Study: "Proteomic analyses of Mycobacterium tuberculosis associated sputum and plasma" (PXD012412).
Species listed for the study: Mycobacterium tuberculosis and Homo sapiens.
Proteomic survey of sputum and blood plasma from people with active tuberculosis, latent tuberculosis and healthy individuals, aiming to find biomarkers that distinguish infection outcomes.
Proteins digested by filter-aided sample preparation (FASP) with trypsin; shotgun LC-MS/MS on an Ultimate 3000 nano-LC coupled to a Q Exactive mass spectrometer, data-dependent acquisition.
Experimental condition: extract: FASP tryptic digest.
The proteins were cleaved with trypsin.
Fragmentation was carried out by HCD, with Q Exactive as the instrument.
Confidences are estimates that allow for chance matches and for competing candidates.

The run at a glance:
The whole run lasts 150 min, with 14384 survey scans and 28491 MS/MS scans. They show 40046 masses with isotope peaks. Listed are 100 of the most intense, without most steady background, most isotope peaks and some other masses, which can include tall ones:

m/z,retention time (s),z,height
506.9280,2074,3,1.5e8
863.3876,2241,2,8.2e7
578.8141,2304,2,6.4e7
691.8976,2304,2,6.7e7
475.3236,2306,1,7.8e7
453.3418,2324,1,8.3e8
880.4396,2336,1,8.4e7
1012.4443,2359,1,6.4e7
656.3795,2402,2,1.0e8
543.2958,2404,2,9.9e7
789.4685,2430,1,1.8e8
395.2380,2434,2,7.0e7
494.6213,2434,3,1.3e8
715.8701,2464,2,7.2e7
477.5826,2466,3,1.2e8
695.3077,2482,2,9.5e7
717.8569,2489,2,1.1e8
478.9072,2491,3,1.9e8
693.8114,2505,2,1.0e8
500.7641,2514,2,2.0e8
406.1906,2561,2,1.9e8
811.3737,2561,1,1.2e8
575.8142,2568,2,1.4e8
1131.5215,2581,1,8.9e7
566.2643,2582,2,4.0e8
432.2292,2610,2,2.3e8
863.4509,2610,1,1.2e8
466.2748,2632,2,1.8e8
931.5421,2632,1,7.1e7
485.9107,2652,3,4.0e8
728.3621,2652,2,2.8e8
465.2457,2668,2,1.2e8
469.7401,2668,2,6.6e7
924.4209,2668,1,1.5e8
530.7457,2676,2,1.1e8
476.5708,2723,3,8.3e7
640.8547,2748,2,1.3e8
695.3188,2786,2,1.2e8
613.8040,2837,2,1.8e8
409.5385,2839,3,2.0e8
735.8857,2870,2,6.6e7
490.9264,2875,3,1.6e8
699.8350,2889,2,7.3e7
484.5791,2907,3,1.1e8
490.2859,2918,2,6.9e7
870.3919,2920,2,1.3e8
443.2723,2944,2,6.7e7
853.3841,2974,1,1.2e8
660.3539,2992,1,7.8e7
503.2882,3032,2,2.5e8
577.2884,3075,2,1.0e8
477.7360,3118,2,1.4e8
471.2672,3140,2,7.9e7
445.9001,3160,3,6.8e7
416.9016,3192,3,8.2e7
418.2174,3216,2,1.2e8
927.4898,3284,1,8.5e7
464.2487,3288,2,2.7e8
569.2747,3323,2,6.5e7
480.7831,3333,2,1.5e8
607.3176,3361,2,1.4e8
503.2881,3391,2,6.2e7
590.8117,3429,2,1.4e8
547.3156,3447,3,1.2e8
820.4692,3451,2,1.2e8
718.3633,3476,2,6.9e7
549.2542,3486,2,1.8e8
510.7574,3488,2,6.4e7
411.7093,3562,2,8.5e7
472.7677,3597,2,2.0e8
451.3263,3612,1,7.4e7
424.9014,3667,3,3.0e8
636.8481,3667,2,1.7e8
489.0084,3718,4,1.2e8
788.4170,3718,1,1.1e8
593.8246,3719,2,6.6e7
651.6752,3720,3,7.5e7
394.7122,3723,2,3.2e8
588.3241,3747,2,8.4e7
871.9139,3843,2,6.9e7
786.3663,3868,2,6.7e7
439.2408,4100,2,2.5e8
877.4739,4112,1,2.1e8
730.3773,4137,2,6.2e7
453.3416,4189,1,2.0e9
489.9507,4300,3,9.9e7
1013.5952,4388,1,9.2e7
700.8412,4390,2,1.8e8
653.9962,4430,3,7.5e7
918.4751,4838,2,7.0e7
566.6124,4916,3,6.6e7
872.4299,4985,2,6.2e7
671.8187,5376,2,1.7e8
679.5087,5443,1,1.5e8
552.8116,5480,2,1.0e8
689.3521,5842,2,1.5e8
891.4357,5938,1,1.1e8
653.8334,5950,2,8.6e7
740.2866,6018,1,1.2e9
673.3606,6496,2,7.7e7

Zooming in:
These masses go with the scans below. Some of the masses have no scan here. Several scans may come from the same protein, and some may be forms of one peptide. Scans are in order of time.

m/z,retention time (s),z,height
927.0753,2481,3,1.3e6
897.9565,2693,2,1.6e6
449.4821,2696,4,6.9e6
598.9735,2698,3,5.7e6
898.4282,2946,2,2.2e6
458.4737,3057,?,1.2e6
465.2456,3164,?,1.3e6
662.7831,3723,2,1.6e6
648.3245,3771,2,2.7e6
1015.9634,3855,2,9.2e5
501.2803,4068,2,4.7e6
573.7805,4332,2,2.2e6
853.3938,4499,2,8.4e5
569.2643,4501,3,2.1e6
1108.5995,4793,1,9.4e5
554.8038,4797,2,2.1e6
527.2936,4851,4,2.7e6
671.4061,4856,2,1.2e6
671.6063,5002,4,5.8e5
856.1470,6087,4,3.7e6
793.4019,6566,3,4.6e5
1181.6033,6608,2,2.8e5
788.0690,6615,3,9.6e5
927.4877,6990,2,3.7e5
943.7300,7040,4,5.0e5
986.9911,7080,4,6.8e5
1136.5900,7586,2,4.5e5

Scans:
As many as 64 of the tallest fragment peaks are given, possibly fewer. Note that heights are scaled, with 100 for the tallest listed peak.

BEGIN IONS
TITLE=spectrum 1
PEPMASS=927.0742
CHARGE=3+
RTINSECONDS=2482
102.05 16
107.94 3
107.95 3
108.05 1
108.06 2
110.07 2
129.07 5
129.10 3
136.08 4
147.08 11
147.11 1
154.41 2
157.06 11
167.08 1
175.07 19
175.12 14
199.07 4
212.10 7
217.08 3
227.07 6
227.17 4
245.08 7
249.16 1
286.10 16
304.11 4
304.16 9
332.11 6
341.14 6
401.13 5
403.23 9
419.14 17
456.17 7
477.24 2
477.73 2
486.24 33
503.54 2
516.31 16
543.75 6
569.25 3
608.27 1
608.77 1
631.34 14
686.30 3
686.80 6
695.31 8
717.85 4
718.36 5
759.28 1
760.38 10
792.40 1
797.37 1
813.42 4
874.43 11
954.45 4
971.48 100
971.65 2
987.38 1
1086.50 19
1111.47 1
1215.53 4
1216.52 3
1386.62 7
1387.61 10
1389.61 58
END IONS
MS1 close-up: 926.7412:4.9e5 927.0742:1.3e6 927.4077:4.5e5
What each peak is: nothing assigned
Best match: no reliable match

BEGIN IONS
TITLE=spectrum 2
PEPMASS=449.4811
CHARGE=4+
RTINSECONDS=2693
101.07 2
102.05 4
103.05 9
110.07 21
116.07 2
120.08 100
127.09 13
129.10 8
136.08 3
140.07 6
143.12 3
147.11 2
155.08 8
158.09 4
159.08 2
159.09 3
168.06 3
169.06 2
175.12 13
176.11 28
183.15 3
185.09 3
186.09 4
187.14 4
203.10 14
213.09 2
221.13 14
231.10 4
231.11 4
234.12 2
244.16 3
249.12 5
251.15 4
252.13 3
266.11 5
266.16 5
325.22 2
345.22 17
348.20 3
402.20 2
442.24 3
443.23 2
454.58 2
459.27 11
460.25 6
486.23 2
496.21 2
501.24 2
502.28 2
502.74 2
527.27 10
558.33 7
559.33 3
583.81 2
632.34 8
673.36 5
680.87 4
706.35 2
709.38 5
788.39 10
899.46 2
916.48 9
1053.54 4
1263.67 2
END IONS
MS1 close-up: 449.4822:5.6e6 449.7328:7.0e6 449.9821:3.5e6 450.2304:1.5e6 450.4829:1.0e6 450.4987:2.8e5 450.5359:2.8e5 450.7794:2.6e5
What each peak is: imm(E) = 102.05, imm(H) = 110.07, imm(F) = 120.08, internal GP-CO = 127.09, internal GP = 155.08, y1-NH3 = 158.09, y1 = 175.12, internal TE-CO = 203.10, internal TE-H2O = 213.09, a2 = 221.13, internal TE = 231.10, b2-H2O = 231.11, b2 = 249.12, internal LH = 251.15, internal GPP = 252.13, internal HK = 266.16, y3 = 345.22, internal PLH = 348.20, y4-NH3 = 442.24, y4 = 459.27, internal HKDD = 496.21, y9++ = 527.27, y5 = 558.33, y10++ = 583.81, y11++ = 632.34, y6 = 673.36, y12++ = 680.87, internal PLHKDD = 706.35, y13++ = 709.38, y7 = 788.39, y8-NH3 = 899.46, y8 = 916.48, y9 = 1053.54, y11 = 1263.67
Best match: FTEGPPLHKDDVNGIR (prob. 99%)

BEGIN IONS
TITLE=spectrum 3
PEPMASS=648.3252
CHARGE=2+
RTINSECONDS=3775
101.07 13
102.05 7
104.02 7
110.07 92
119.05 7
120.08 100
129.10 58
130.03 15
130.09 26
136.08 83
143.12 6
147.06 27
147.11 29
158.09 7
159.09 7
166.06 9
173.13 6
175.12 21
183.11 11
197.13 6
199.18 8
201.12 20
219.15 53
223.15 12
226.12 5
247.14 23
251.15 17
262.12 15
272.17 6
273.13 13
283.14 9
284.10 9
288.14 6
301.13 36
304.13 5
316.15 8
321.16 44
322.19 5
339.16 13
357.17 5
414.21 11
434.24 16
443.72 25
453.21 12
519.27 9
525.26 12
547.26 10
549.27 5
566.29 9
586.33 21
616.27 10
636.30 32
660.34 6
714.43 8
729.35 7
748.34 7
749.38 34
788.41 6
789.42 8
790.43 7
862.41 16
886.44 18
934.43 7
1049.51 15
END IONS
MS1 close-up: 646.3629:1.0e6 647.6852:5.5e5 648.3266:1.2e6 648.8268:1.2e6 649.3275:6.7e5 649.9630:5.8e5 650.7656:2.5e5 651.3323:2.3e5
What each peak is: imm(H) = 110.07, imm(F) = 120.08, y1-H2O = 129.10, y1-NH3 = 130.09, imm(Y) = 136.08, y1 = 147.11, internal LS-CO = 173.13, internal LS-H2O = 183.11, internal LS = 201.12, a2 = 219.15, internal HL-CO = 223.15, b2 = 247.14, internal HL = 251.15, internal YH-CO = 273.13, internal LC(+71.04) = 288.14, internal YH = 301.13, y2-NH3 = 304.13, internal LSD = 316.15, y2 = 321.16, internal YHL = 414.21, y3 = 434.24, y7++ = 443.72, internal HLSD = 453.21, a4 = 519.27, y8++ = 525.26, b4 = 547.26, y4 = 549.27, y5 = 636.30, b5 = 660.34, y6 = 749.38, b7 = 862.41, y7 = 886.44, y8 = 1049.51
Best match: FVYHLSDLC(+71.04)K (prob. 90%)

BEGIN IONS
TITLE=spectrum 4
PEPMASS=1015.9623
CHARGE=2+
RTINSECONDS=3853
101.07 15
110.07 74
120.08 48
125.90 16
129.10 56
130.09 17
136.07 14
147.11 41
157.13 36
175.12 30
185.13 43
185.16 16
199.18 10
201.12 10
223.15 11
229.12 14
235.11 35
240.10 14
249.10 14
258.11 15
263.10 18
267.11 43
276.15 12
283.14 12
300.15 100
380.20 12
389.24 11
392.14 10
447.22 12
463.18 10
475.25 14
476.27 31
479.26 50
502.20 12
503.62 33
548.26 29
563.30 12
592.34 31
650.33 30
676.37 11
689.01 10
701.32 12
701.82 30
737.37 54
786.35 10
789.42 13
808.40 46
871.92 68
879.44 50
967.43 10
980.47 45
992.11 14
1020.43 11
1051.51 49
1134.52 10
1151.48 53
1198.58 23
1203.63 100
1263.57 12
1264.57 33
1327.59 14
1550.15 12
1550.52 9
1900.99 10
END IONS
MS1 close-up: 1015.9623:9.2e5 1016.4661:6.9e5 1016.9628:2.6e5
What each peak is: imm(Q) = 101.07, imm(F) = 120.08, y1-H2O = 129.10, y1-NH3 = 130.09, y1 = 147.11, a2 = 157.13, b2 = 185.13, y2 = 276.15, b3 = 300.15, y3 = 389.24, internal DFE = 392.14, b4 = 447.22, y4 = 476.27, y5 = 563.30, y6 = 650.33, y7 = 737.37, y8 = 808.40, y9 = 879.44, y10 = 980.47, y11 = 1051.51, y12 = 1198.58, y13 = 1327.59
Best match: ALDFEQEM(+15.99)ATAASSSSLEK (prob. 99%)

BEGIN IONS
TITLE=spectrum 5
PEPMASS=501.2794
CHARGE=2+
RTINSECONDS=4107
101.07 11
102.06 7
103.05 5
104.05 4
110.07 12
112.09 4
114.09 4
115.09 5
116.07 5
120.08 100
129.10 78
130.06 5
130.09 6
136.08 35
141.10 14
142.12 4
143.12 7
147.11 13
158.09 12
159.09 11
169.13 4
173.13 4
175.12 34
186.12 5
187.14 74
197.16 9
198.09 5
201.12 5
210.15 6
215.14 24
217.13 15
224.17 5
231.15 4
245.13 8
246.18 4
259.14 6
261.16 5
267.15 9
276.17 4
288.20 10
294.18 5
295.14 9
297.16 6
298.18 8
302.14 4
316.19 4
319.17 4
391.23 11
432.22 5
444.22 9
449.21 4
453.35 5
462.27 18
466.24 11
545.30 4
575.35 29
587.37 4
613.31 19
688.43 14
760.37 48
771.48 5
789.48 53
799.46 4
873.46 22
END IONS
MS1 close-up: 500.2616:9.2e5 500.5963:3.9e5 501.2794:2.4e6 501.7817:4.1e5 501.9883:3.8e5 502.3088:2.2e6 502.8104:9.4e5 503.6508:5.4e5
What each peak is: imm(R-NH3) = 112.09, imm(F) = 120.08, y1-NH3 = 158.09, y1 = 175.12, b2-H2O = 224.17, y3-NH3 = 302.14, y3 = 319.17, y4-NH3 = 449.21, y4 = 466.24, y5 = 613.31, y6 = 760.37, y7 = 873.46
Best match: KLFFFSGR (prob. 99%)

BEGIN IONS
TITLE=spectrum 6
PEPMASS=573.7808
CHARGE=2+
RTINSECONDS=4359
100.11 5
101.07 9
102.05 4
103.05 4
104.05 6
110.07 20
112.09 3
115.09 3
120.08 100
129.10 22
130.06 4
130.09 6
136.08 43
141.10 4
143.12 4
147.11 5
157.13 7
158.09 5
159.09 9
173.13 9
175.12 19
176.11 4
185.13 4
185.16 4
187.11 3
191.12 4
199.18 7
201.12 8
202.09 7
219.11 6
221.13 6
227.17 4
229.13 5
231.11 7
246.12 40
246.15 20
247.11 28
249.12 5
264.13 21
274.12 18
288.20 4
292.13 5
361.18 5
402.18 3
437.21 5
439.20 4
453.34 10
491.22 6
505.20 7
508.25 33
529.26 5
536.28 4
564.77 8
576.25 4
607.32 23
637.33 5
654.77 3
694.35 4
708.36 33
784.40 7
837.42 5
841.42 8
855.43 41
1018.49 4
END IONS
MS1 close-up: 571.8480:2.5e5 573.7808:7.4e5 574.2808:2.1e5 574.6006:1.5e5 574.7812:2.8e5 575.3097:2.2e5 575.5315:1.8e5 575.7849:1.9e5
What each peak is: a1 = 101.07, imm(R-NH3) = 112.09, imm(F) = 120.08, imm(Y) = 136.08, internal TV-CO = 173.13, internal TV = 201.12, internal FT-CO = 221.13, y2-NH3 = 229.13, internal FT-H2O = 231.11, y2 = 246.15, internal FT = 249.12, a2 = 264.13, b2-H2O = 274.12, b2 = 292.13, y3 = 361.18, b3 = 439.20, y4-NH3 = 491.22, y4 = 508.25, b8++ = 529.26, precursor-H2O++ = 564.77, y5 = 607.32, y6 = 708.36, y7-H2O = 837.42, y7 = 855.43, y8 = 1018.49
Best match: QYFTVFDRA (prob. 99%)

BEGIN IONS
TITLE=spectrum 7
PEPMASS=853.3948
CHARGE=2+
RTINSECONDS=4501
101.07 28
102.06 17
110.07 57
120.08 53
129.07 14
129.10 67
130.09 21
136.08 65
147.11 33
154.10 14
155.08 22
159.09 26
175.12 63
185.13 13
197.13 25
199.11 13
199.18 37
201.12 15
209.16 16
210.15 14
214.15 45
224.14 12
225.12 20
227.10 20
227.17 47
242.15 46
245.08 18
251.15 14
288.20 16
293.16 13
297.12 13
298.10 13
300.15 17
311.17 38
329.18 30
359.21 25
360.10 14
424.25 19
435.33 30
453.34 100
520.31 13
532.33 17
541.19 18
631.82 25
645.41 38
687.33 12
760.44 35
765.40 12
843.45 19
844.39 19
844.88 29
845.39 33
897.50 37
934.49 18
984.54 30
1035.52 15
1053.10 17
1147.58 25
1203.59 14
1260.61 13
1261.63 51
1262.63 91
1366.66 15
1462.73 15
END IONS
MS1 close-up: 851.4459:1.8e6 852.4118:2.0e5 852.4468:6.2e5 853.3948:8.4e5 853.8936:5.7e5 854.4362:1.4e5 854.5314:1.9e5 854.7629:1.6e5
What each peak is: a1 = 101.07, imm(E) = 102.06, imm(H) = 110.07, imm(Y) = 136.08, y1 = 175.12, y2 = 288.20, b3-H2O = 297.12, b3-NH3 = 298.10, internal DED = 360.10, y4 = 532.33, b5-H2O = 541.19, y10++ = 631.82, y5 = 645.41, y11-H2O++ = 687.33, y6 = 760.44, precursor-H2O++ = 844.39, precursor-NH3++ = 844.88, precursor-NH3++ 13C = 845.39, y7 = 897.50, y8 = 984.54, y9 = 1147.58, y10 = 1262.63
Best match: QADEDYSHDLMLLR (prob. 99%)

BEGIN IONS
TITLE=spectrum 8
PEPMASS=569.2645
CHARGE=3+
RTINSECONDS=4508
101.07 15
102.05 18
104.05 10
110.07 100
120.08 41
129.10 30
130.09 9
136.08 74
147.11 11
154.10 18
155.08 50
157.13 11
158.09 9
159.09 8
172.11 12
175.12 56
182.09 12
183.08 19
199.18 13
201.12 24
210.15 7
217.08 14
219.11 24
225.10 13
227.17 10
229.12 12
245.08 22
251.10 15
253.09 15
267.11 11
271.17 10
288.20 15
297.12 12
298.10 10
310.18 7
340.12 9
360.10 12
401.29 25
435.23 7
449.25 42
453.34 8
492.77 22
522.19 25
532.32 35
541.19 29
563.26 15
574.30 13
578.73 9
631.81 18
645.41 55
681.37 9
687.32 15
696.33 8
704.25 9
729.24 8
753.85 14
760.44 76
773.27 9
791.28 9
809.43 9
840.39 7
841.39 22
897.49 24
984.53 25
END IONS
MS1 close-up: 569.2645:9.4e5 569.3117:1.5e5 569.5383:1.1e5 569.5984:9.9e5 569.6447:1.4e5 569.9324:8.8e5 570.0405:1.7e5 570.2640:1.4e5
The same neutral mass as scan 7, at another charge and at about the same time. Recurring here: that scan's y1, y2, y4, y5, y6, y7, y8 and y10++.
What each peak is: a1 = 101.07, imm(E) = 102.05, imm(M) = 104.05, imm(H) = 110.07, imm(Y) = 136.08, y1-NH3 = 158.09, a2 = 172.11, y1 = 175.12, b2-H2O = 182.09, b2-NH3 = 183.08, internal LL-CO = 199.18, internal DL-CO = 201.12, internal DE-CO = 217.08, internal SH = 225.10, internal LL = 227.17, internal DL = 229.12, internal DE = 245.08, internal YS = 251.10, internal HD = 253.09, y2-NH3 = 271.17, y2 = 288.20, b3-H2O = 297.12, b3-NH3 = 298.10, internal SHD = 340.12, internal DED = 360.10, y3 = 401.29, y7++ = 449.25, y8++ = 492.77, b9-H2O++ = 522.19, y4 = 532.32, b5-H2O = 541.19, precursor-H2O+++ = 563.26, y9++ = 574.30, b10-H2O++ = 578.73, y10++ = 631.81, y5 = 645.41, y11-H2O++ = 687.32, y11++ = 696.33, b6-H2O = 704.25, y12++ = 753.85, y6 = 760.44, b7-H2O = 791.28, y7 = 897.49, y8 = 984.53
Best match: QADEDYSHDLMLLR (prob. 99%)

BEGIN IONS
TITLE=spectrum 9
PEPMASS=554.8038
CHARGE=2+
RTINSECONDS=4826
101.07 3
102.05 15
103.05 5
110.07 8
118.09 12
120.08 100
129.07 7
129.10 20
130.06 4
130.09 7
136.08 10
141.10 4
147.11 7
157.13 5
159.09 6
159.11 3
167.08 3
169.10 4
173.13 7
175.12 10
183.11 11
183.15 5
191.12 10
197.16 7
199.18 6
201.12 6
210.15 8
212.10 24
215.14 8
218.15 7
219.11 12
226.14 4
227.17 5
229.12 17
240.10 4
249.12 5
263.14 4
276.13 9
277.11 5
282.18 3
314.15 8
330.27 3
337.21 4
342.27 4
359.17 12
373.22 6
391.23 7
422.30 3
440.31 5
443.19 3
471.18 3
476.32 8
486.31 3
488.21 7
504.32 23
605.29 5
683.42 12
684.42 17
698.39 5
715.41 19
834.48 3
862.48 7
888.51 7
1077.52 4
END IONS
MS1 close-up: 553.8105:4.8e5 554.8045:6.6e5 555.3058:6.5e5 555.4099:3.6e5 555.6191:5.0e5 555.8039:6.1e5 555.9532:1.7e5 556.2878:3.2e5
What each peak is: imm(E) = 102.05, y1 = 118.09, imm(F) = 120.08, imm(Y) = 136.08, y2-H2O = 229.12, internal PNF = 359.17, b3-H2O = 373.22, b3 = 391.23, a4 = 476.32, b4-H2O = 486.31, internal PNFE = 488.21, b4 = 504.32, y5 = 605.29, b6-NH3 = 698.39, b6 = 715.41, b7 = 862.48
Best match: KYVLPNFEV (prob. 99%)

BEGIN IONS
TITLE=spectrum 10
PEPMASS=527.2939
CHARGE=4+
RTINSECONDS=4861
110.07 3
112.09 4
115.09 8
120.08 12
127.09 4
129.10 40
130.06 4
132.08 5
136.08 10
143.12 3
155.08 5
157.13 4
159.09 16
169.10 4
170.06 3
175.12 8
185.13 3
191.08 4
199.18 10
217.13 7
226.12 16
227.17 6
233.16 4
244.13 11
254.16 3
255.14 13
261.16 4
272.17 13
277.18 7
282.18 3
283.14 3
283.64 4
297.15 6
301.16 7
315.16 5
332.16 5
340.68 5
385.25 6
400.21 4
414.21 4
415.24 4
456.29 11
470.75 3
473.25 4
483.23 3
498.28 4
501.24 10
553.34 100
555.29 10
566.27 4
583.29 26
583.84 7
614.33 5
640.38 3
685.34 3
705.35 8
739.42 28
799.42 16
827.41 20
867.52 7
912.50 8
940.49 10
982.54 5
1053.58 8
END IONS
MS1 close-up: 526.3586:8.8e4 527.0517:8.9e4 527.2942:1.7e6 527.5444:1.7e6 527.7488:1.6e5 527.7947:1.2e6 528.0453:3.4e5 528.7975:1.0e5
What each peak is: imm(R-NH3) = 112.09, imm(F) = 120.08, internal GP-CO = 127.09, internal GP = 155.08, internal IA-CO = 157.13, imm(W) = 159.09, internal PA = 169.10, y1 = 175.12, internal IA = 185.13, internal LI-CO = 199.18, internal PQ = 226.12, internal LI = 227.17, internal FL-CO = 233.16, internal DK = 244.13, y2-H2O = 254.16, y2-NH3 = 255.14, internal FL = 261.16, y2 = 272.17, y5++ = 277.18, internal PAL = 282.18, internal PQG = 283.14, b6-NH3++ = 283.64, b3 = 301.16, internal ADK = 315.16, b7-NH3++ = 332.16, b7++ = 340.68, y3 = 385.25, b8++ = 414.21, y4 = 456.29, b9++ = 470.75, internal ADKW = 501.24, y5 = 553.34, b6-NH3 = 566.27, b6 = 583.29, y10++ = 583.84, y11++ = 640.38, y6 = 739.42, a8 = 799.42, b8 = 827.41, y7 = 867.52, a9 = 912.50, b9 = 940.49, y8 = 982.54, b10 = 1053.58
Best match: GSRPQGPFLIADKWPALPR (prob. 99%)

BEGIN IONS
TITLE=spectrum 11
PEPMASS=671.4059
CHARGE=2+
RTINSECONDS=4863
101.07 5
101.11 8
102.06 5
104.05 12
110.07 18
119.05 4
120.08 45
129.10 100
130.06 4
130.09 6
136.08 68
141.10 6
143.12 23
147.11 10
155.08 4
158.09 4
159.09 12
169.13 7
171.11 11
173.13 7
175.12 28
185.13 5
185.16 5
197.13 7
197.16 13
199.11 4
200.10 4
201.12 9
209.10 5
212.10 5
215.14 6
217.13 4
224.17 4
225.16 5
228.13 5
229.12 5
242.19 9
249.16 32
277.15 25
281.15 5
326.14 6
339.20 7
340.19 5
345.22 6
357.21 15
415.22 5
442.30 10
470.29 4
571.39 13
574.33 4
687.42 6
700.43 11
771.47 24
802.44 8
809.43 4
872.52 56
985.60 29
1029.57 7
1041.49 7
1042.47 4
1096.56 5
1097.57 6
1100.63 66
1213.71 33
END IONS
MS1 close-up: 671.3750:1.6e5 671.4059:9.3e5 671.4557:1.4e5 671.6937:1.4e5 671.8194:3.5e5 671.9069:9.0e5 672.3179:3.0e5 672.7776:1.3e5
What each peak is: a1 = 101.11, imm(E) = 102.06, y1-NH3 = 158.09, y1 = 175.12, b2-H2O = 224.17, b2-NH3 = 225.16, b2 = 242.19, b3-H2O = 339.20, b3-NH3 = 340.19, y3 = 345.22, b3 = 357.21, internal ITAE = 415.22, a4 = 442.30, b4 = 470.29, y5 = 571.39, y6 = 700.43, y7 = 771.47, y8 = 872.52, y9 = 985.60, y10 = 1100.63, y11 = 1213.71
Best match: KLDITAEILAVR (prob. 99%)

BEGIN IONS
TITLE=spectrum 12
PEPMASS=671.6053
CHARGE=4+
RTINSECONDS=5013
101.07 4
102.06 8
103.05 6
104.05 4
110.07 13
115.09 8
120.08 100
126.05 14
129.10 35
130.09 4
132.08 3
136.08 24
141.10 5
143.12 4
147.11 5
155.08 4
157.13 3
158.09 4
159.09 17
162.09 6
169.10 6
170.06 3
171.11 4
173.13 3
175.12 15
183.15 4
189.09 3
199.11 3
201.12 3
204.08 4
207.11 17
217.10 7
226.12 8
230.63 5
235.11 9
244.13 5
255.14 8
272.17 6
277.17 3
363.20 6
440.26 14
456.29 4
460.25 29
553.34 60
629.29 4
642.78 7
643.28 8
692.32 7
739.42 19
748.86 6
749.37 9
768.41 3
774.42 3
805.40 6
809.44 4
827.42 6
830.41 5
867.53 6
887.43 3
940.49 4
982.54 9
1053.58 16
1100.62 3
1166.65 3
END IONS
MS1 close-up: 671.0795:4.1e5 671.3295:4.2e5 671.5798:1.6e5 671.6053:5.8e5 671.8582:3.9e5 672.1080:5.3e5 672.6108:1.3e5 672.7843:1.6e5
Relative to scan 10, this peptide measures about 577.25 Da heavier. Recurring here: scan 10's y1, y2, y4, y5, y5++, y6 and y8.
What each peak is: imm(E) = 102.06, imm(F) = 120.08, internal PA-CO = 141.10, internal GP = 155.08, y1-NH3 = 158.09, imm(W) = 159.09, internal PA = 169.10, y1 = 175.12, a2 = 207.11, b2-H2O = 217.10, b2 = 235.11, internal DK = 244.13, y2-NH3 = 255.14, y2 = 272.17, y5++ = 277.17, y4 = 456.29, y5 = 553.34, y6 = 739.42, y8 = 982.54, y9 = 1053.58, y10 = 1166.65
Best match: FSEGRGSRPQ(+0.98)GPFLIADKWPALPR (prob. 80%); alternatively FSEGRGSRPQGPFLIADKWPALPR selected as M+1 (prob. 10%)

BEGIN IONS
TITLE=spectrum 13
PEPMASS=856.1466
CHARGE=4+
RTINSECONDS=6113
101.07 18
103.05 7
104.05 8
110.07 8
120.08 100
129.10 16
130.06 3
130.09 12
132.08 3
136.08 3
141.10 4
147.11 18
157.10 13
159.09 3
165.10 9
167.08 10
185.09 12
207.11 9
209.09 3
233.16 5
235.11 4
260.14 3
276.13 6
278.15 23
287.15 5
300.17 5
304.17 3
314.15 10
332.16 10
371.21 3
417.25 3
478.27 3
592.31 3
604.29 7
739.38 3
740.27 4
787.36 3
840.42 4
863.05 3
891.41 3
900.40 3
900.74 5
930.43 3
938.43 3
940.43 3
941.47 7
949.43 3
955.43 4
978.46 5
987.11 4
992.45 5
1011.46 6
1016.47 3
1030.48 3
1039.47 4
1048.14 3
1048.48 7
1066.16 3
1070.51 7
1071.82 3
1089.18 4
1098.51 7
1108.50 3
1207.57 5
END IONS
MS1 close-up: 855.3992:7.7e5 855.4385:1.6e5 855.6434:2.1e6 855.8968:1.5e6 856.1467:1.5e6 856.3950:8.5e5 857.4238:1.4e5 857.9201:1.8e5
What each peak is: imm(Q) = 101.07, imm(M) = 104.05, imm(H) = 110.07, imm(F) = 120.08, y1-H2O = 129.10, y1-NH3 = 130.09, y1 = 147.11, internal PS-CO = 157.10, internal PS-H2O = 167.08, internal PS = 185.09, internal SF-CO = 207.11, internal SF = 235.11, y2-H2O = 260.14, internal FQ = 276.13, y2 = 278.15, b2-NH3 = 287.15, b2 = 304.17, internal PSF-H2O = 314.15, internal PSF = 332.16, y4 = 478.27, y5 = 592.31, y10++ = 604.29, y6 = 739.38, y7 = 840.42, y8 = 941.47, b28+++ = 1048.48, y9 = 1070.51, b20-H2O++ = 1098.51, y10 = 1207.57
Best match: FRCPEALFQPSFLGMESCGIHETTFNSIMK selected as M+1 (prob. 35%); alternatively FRCPEALFQ(+0.98)PSFLGMESCGIHETTFNSIMK (prob. 35%); alternatively FR(+0.98)CPEALFQPSFLGMESCGIHETTFNSIMK (prob. 5%)

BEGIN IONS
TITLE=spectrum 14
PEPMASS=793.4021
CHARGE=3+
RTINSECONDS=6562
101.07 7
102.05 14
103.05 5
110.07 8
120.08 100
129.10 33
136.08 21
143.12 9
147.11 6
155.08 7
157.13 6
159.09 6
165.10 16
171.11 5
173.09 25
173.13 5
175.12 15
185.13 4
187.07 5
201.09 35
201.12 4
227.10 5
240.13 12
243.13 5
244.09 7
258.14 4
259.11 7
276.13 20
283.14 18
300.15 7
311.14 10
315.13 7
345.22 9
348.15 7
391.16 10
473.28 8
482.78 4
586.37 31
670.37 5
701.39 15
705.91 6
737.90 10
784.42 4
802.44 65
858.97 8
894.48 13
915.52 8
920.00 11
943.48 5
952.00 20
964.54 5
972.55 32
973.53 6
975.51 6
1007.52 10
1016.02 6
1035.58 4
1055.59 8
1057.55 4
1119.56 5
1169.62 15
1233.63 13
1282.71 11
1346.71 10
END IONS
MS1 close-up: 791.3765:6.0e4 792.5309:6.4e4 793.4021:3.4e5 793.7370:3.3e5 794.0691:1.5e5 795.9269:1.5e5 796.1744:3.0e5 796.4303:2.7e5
What each peak is: imm(Q) = 101.07, imm(E) = 102.05, imm(F) = 120.08, internal GI-CO = 143.12, internal AL-CO = 157.13, internal GI = 171.11, a2 = 173.09, y1 = 175.12, internal AL = 185.13, internal DA = 187.07, b2 = 201.09, internal EK-H2O = 240.13, internal LE = 243.13, internal QD = 244.09, internal EK = 258.14, internal FQ = 276.13, internal DAL = 300.15, internal QDA = 315.13, y3 = 345.22, b3 = 348.15, internal FQD = 391.16, y4 = 473.28, y5 = 586.37, y6 = 701.39, y13-CH4SO++ = 705.91, y13++ = 737.90, y7-H2O = 784.42, y7 = 802.44, y15++ = 858.97, y16++ = 894.48, y8 = 915.52, y17-CH4SO++ = 920.00, y17-NH3++ = 943.48, y17++ = 952.00, y9 = 972.55, y18-NH3++ = 1007.52, y18++ = 1016.02, y10 = 1119.56, y11-CH4SO = 1169.62, y11 = 1233.63, y12-CH4SO = 1282.71, y12 = 1346.71
Best match: AEFQDALEKLNM(+15.99)GITDLQGLR (prob. 99%)

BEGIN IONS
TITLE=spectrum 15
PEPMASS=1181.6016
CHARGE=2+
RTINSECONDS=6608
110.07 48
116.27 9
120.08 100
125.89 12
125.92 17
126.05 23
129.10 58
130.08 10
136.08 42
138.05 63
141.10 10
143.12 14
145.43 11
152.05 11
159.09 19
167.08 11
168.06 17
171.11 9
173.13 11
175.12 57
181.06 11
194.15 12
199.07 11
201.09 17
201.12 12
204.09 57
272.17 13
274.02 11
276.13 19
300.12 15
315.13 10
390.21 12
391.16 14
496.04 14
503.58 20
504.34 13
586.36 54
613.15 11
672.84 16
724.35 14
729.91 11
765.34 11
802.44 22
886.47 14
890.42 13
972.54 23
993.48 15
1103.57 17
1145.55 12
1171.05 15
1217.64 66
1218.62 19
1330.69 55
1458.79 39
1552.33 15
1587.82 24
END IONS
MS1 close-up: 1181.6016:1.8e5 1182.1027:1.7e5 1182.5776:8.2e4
Against scan 14, this peptide measures about 16.00 Da lighter. Recurring here: that scan's b2, y1, y5, y7 and y9. Shifted by that mass, divided by the ion's charge: that scan's y10 to 1103.57, y11 to 1217.64, y12 to 1330.69, y13++ to 729.91, y16++ to 886.47.
What each peak is: imm(F) = 120.08, y1 = 175.12, b2 = 201.09, internal FQD = 391.16, y5 = 586.36, b13++ = 724.35, y13++ = 729.91, y7 = 802.44, y16++ = 886.47, y9 = 972.54, y10 = 1103.57, y11 = 1217.64, y12 = 1330.69, y13 = 1458.79, y14 = 1587.82
Best match: AEFQDALEKLNMGITDLQGLR (prob. 99%)

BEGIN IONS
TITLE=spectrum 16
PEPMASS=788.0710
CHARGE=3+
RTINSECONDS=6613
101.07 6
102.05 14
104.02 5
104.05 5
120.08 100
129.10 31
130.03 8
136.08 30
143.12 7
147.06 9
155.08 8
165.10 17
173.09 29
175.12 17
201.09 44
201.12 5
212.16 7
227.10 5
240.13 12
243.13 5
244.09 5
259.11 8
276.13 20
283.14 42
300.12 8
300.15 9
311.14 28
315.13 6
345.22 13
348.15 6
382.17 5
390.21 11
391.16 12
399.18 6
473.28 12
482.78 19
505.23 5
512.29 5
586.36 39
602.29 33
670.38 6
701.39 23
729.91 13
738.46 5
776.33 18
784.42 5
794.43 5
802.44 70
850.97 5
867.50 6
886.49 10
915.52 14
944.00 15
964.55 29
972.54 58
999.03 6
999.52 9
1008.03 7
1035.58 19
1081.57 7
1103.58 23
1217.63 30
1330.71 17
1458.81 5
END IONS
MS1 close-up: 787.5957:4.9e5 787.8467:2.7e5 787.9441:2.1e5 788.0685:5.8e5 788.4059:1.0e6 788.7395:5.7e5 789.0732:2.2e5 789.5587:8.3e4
Same neutral mass as scan 15, at another charge and at about the same time. Recurring here: scan 15's y7, y9, y10, y11, y12, y13, y13++ and y16++.
What each peak is: imm(Q) = 101.07, imm(E) = 102.05, imm(M) = 104.05, imm(F) = 120.08, a2 = 173.09, y1 = 175.12, b2 = 201.09, internal LE = 243.13, internal QD = 244.09, internal FQ = 276.13, internal DAL = 300.15, internal QDA = 315.13, y3 = 345.22, b3 = 348.15, internal FQD = 391.16, y4 = 473.28, y5 = 586.36, y6 = 701.39, y13++ = 729.91, y7-H2O = 784.42, y14++ = 794.43, y7 = 802.44, y15++ = 850.97, y16++ = 886.49, y8 = 915.52, y17++ = 944.00, y9 = 972.54, y18-H2O++ = 999.03, y18-NH3++ = 999.52, y18++ = 1008.03, y19++ = 1081.57, y10 = 1103.58, y11 = 1217.63, y12 = 1330.71, y13 = 1458.81
Best match: AEFQDALEKLNMGITDLQGLR (prob. 99%)

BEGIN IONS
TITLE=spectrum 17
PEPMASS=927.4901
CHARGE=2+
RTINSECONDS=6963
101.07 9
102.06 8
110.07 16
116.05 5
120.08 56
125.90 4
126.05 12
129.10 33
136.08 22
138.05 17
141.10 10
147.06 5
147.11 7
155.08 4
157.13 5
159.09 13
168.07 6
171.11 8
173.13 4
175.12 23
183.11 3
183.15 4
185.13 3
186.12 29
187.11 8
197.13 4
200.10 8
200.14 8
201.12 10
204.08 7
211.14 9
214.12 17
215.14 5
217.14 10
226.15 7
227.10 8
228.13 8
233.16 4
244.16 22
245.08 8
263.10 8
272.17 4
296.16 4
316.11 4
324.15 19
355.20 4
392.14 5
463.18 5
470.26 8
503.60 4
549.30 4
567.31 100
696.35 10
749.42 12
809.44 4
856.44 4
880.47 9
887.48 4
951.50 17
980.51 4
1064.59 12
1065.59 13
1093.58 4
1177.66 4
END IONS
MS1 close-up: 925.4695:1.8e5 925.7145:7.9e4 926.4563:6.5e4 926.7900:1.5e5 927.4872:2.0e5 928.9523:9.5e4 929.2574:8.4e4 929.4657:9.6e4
What each peak is: nothing assigned
Best match: no peptide assigned

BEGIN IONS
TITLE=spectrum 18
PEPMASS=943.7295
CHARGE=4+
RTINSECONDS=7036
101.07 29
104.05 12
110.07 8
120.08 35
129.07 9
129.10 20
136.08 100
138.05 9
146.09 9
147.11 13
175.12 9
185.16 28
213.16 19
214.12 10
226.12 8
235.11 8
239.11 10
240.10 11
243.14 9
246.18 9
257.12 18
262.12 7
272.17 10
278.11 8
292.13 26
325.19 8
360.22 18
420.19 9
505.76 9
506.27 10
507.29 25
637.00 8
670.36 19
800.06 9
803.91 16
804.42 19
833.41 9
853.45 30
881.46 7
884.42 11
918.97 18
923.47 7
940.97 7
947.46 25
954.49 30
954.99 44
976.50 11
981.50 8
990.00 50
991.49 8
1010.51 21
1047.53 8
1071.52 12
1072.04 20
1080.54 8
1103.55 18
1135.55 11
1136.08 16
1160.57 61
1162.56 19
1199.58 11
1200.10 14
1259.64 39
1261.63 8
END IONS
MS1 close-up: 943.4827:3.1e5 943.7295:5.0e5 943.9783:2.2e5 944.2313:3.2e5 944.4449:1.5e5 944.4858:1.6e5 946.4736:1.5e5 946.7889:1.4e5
What each peak is: imm(Q) = 101.07, imm(M) = 104.05, imm(F) = 120.08, y1-H2O = 129.10, imm(Y) = 136.08, y1 = 147.11, a2 = 185.16, b2 = 213.16, internal VN = 214.12, internal AY = 235.11, internal NK = 243.14, y2 = 246.18, internal QQ = 257.12, internal FN = 262.12, internal NY = 278.11, internal YQ = 292.13, y3 = 360.22, internal YQQ = 420.19, y4 = 507.29, y5 = 670.36, b20+++ = 800.06, b13++ = 803.91, b13++ 13C = 804.42, y6 = 833.41, b14++ = 853.45, b15++ = 918.97, y16-NH3++ = 923.47, y7 = 947.46, b16++ = 954.49, b16++ 13C = 954.99, b17-NH3++ = 981.50, b17++ = 990.00, b18++ = 1071.52, y9 = 1103.55, b19++ = 1135.55, y10 = 1160.57, b20++ = 1199.58, y11 = 1259.64
Best match: VINKDEYYSRPLQVMAAYQQIVGGVNYYFNVK selected as M+2 (prob. 98%)

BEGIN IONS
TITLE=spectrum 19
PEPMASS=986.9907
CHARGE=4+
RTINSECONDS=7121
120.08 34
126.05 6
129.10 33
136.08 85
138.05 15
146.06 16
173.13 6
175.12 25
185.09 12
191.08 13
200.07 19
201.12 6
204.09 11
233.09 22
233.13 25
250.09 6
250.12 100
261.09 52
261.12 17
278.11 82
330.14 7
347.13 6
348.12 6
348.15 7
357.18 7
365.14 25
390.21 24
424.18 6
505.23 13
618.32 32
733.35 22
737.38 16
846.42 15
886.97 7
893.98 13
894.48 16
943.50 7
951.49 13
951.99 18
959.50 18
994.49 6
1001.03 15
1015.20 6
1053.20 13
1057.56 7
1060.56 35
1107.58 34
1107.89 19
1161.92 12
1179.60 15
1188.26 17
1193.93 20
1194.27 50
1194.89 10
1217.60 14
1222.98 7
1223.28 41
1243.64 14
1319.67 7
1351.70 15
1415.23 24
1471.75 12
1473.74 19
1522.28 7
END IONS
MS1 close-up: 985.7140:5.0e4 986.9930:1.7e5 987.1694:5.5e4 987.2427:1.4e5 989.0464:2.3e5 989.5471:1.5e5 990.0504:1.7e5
What each peak is: imm(Y) = 136.08, internal TV-CO = 173.13, y1 = 175.12, internal SP = 185.09, internal TV = 201.12, internal PY-CO = 233.13, a2 = 250.12, b2-NH3 = 261.09, internal PY = 261.12, b2 = 278.11, internal YSP-H2O = 330.14, b3-H2O = 347.13, b3-NH3 = 348.12, internal YSP = 348.15, b3 = 365.14, y3 = 390.21, internal PYY = 424.18, y4 = 505.23, y5 = 618.32, y6 = 733.35, y13++ = 737.38, y7 = 846.42, y16++ = 893.98, y16++ 13C = 894.48, y17++ = 951.49, y17++ 13C = 951.99, y8 = 959.50, y18++ = 1001.03, y27+++ = 1015.20, y28+++ = 1053.20, y19++ = 1057.56, y9 = 1060.56, y29+++ = 1107.58, y30+++ = 1161.92, y21++ = 1179.60, y31+++ = 1194.27, y32+++ = 1223.28, y22++ = 1243.64, y25++ = 1415.23, y26++ = 1471.75, y13 = 1473.74, y27++ = 1522.28
Best match: NYSPYYNTIDDLKDQ(+0.98)IVDLTVGNNKTLLDIDNTR (prob. 85%); alternatively NYSPYYNTIDDLKDQIVDLTVGNNKTLLDIDNTR selected as M+1 (prob. 10%)

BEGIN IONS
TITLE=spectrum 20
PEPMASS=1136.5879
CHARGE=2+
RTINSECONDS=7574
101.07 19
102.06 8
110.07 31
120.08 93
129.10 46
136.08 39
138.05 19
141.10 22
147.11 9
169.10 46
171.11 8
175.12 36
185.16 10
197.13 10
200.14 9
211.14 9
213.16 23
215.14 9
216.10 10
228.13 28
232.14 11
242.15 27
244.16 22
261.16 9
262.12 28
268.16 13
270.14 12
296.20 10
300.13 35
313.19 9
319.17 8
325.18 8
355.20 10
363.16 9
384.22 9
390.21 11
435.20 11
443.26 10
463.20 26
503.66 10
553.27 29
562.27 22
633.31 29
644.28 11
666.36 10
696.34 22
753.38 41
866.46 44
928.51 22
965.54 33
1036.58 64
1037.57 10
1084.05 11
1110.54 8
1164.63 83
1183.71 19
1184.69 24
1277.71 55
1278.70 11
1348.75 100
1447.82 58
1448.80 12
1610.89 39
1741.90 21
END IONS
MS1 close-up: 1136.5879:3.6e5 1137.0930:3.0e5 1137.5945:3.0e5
What each peak is: imm(Q) = 101.07, imm(F) = 120.08, imm(Y) = 136.08, internal PA-CO = 141.10, internal PA = 169.10, internal VA = 171.11, y1 = 175.12, internal VL-CO = 185.16, internal VL = 213.16, internal NT = 216.10, y2 = 232.14, internal IQ = 242.15, b2 = 262.12, internal TPA = 270.14, internal PAM = 300.13, internal AIQ = 313.19, y3 = 319.17, b3 = 363.16, internal AIQA = 384.22, y4 = 390.21, internal PAMY = 463.20, y5 = 553.27, internal PAMYV = 562.27, internal PAMYVA = 633.31, b6-H2O = 644.28, y6 = 666.36, y7 = 753.38, y8 = 866.46, y9 = 965.54, y10 = 1036.58, y11 = 1164.63, y12 = 1277.71, y13 = 1348.75, y14 = 1447.82, y15 = 1610.89, y16 = 1741.90
Best match: FNTPAMYVAIQAVLSLYASGR (prob. 99%)

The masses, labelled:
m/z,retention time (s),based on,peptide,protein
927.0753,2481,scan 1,unlabelled,-
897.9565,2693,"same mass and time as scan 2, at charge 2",FTEGPPLHKDDVNGIR,MMP9
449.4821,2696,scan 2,FTEGPPLHKDDVNGIR,MMP9
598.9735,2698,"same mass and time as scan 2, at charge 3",FTEGPPLHKDDVNGIR,MMP9
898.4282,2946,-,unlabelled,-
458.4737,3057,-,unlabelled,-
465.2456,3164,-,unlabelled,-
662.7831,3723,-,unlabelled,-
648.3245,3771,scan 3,FVYHLSDLC(+71.04)K,JCHAIN
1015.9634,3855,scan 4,ALDFEQEM(+15.99)ATAASSSSLEK,ACTG1 (or a close relative)
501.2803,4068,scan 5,KLFFFSGR,MMP9
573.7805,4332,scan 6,QYFTVFDRA,PGA4 (or a close relative)
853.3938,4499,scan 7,QADEDYSHDLMLLR,KLK1
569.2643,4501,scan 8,QADEDYSHDLMLLR,KLK1
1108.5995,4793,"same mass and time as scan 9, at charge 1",KYVLPNFEV,C4A (or a close relative)
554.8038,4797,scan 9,KYVLPNFEV,C4A (or a close relative)
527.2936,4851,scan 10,GSRPQGPFLIADKWPALPR,MMP9
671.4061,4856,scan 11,KLDITAEILAVR,BPIFA1
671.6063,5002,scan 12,FSEGRGSRPQ(+0.98)GPFLIADKWPALPR (uncertain),MMP9
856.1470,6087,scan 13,FRCPEALFQPSFLGMESCGIHETTFNSIMK selected as M+1 (only a guess),"ACTG1 (or a close relative), if the peptide is right"
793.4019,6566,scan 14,AEFQDALEKLNM(+15.99)GITDLQGLR,C4A (or a close relative)
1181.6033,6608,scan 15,AEFQDALEKLNMGITDLQGLR,C4A (or a close relative)
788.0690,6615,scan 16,AEFQDALEKLNMGITDLQGLR,C4A (or a close relative)
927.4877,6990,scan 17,unlabelled,-
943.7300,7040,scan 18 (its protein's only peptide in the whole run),VINKDEYYSRPLQVMAAYQQIVGGVNYYFNVK selected as M+2,CST5 (rests on one peptide)
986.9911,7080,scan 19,NYSPYYNTIDDLKDQ(+0.98)IVDLTVGNNKTLLDIDNTR,"KRT9 (or a close relative), a contaminant"
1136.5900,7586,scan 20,FNTPAMYVAIQAVLSLYASGR,ACTG1 (or a close relative)

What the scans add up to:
- Scans 2, 5, 10 and 12: 4 peptides of Matrix metalloproteinase-9 (MMP9, P14780). These scans cover residues 425-440, 542-565 and 578-585 of its 707 residues.
- Scans 4 and 20: 2 peptides of Actin, cytoplasmic 2 (ACTG1, P63261). These scans cover residues 127-147 and 220-238 of its 375 residues. Each could also come from a close relative. Scan 13 may belong here too.
- Scans 9, 14, 15 and 16: 2 peptides of Complement C4-A (C4A, P0C0L4). These scans cover residues 235-243 and 317-337 of its 1744 residues. Each could also come from a close relative.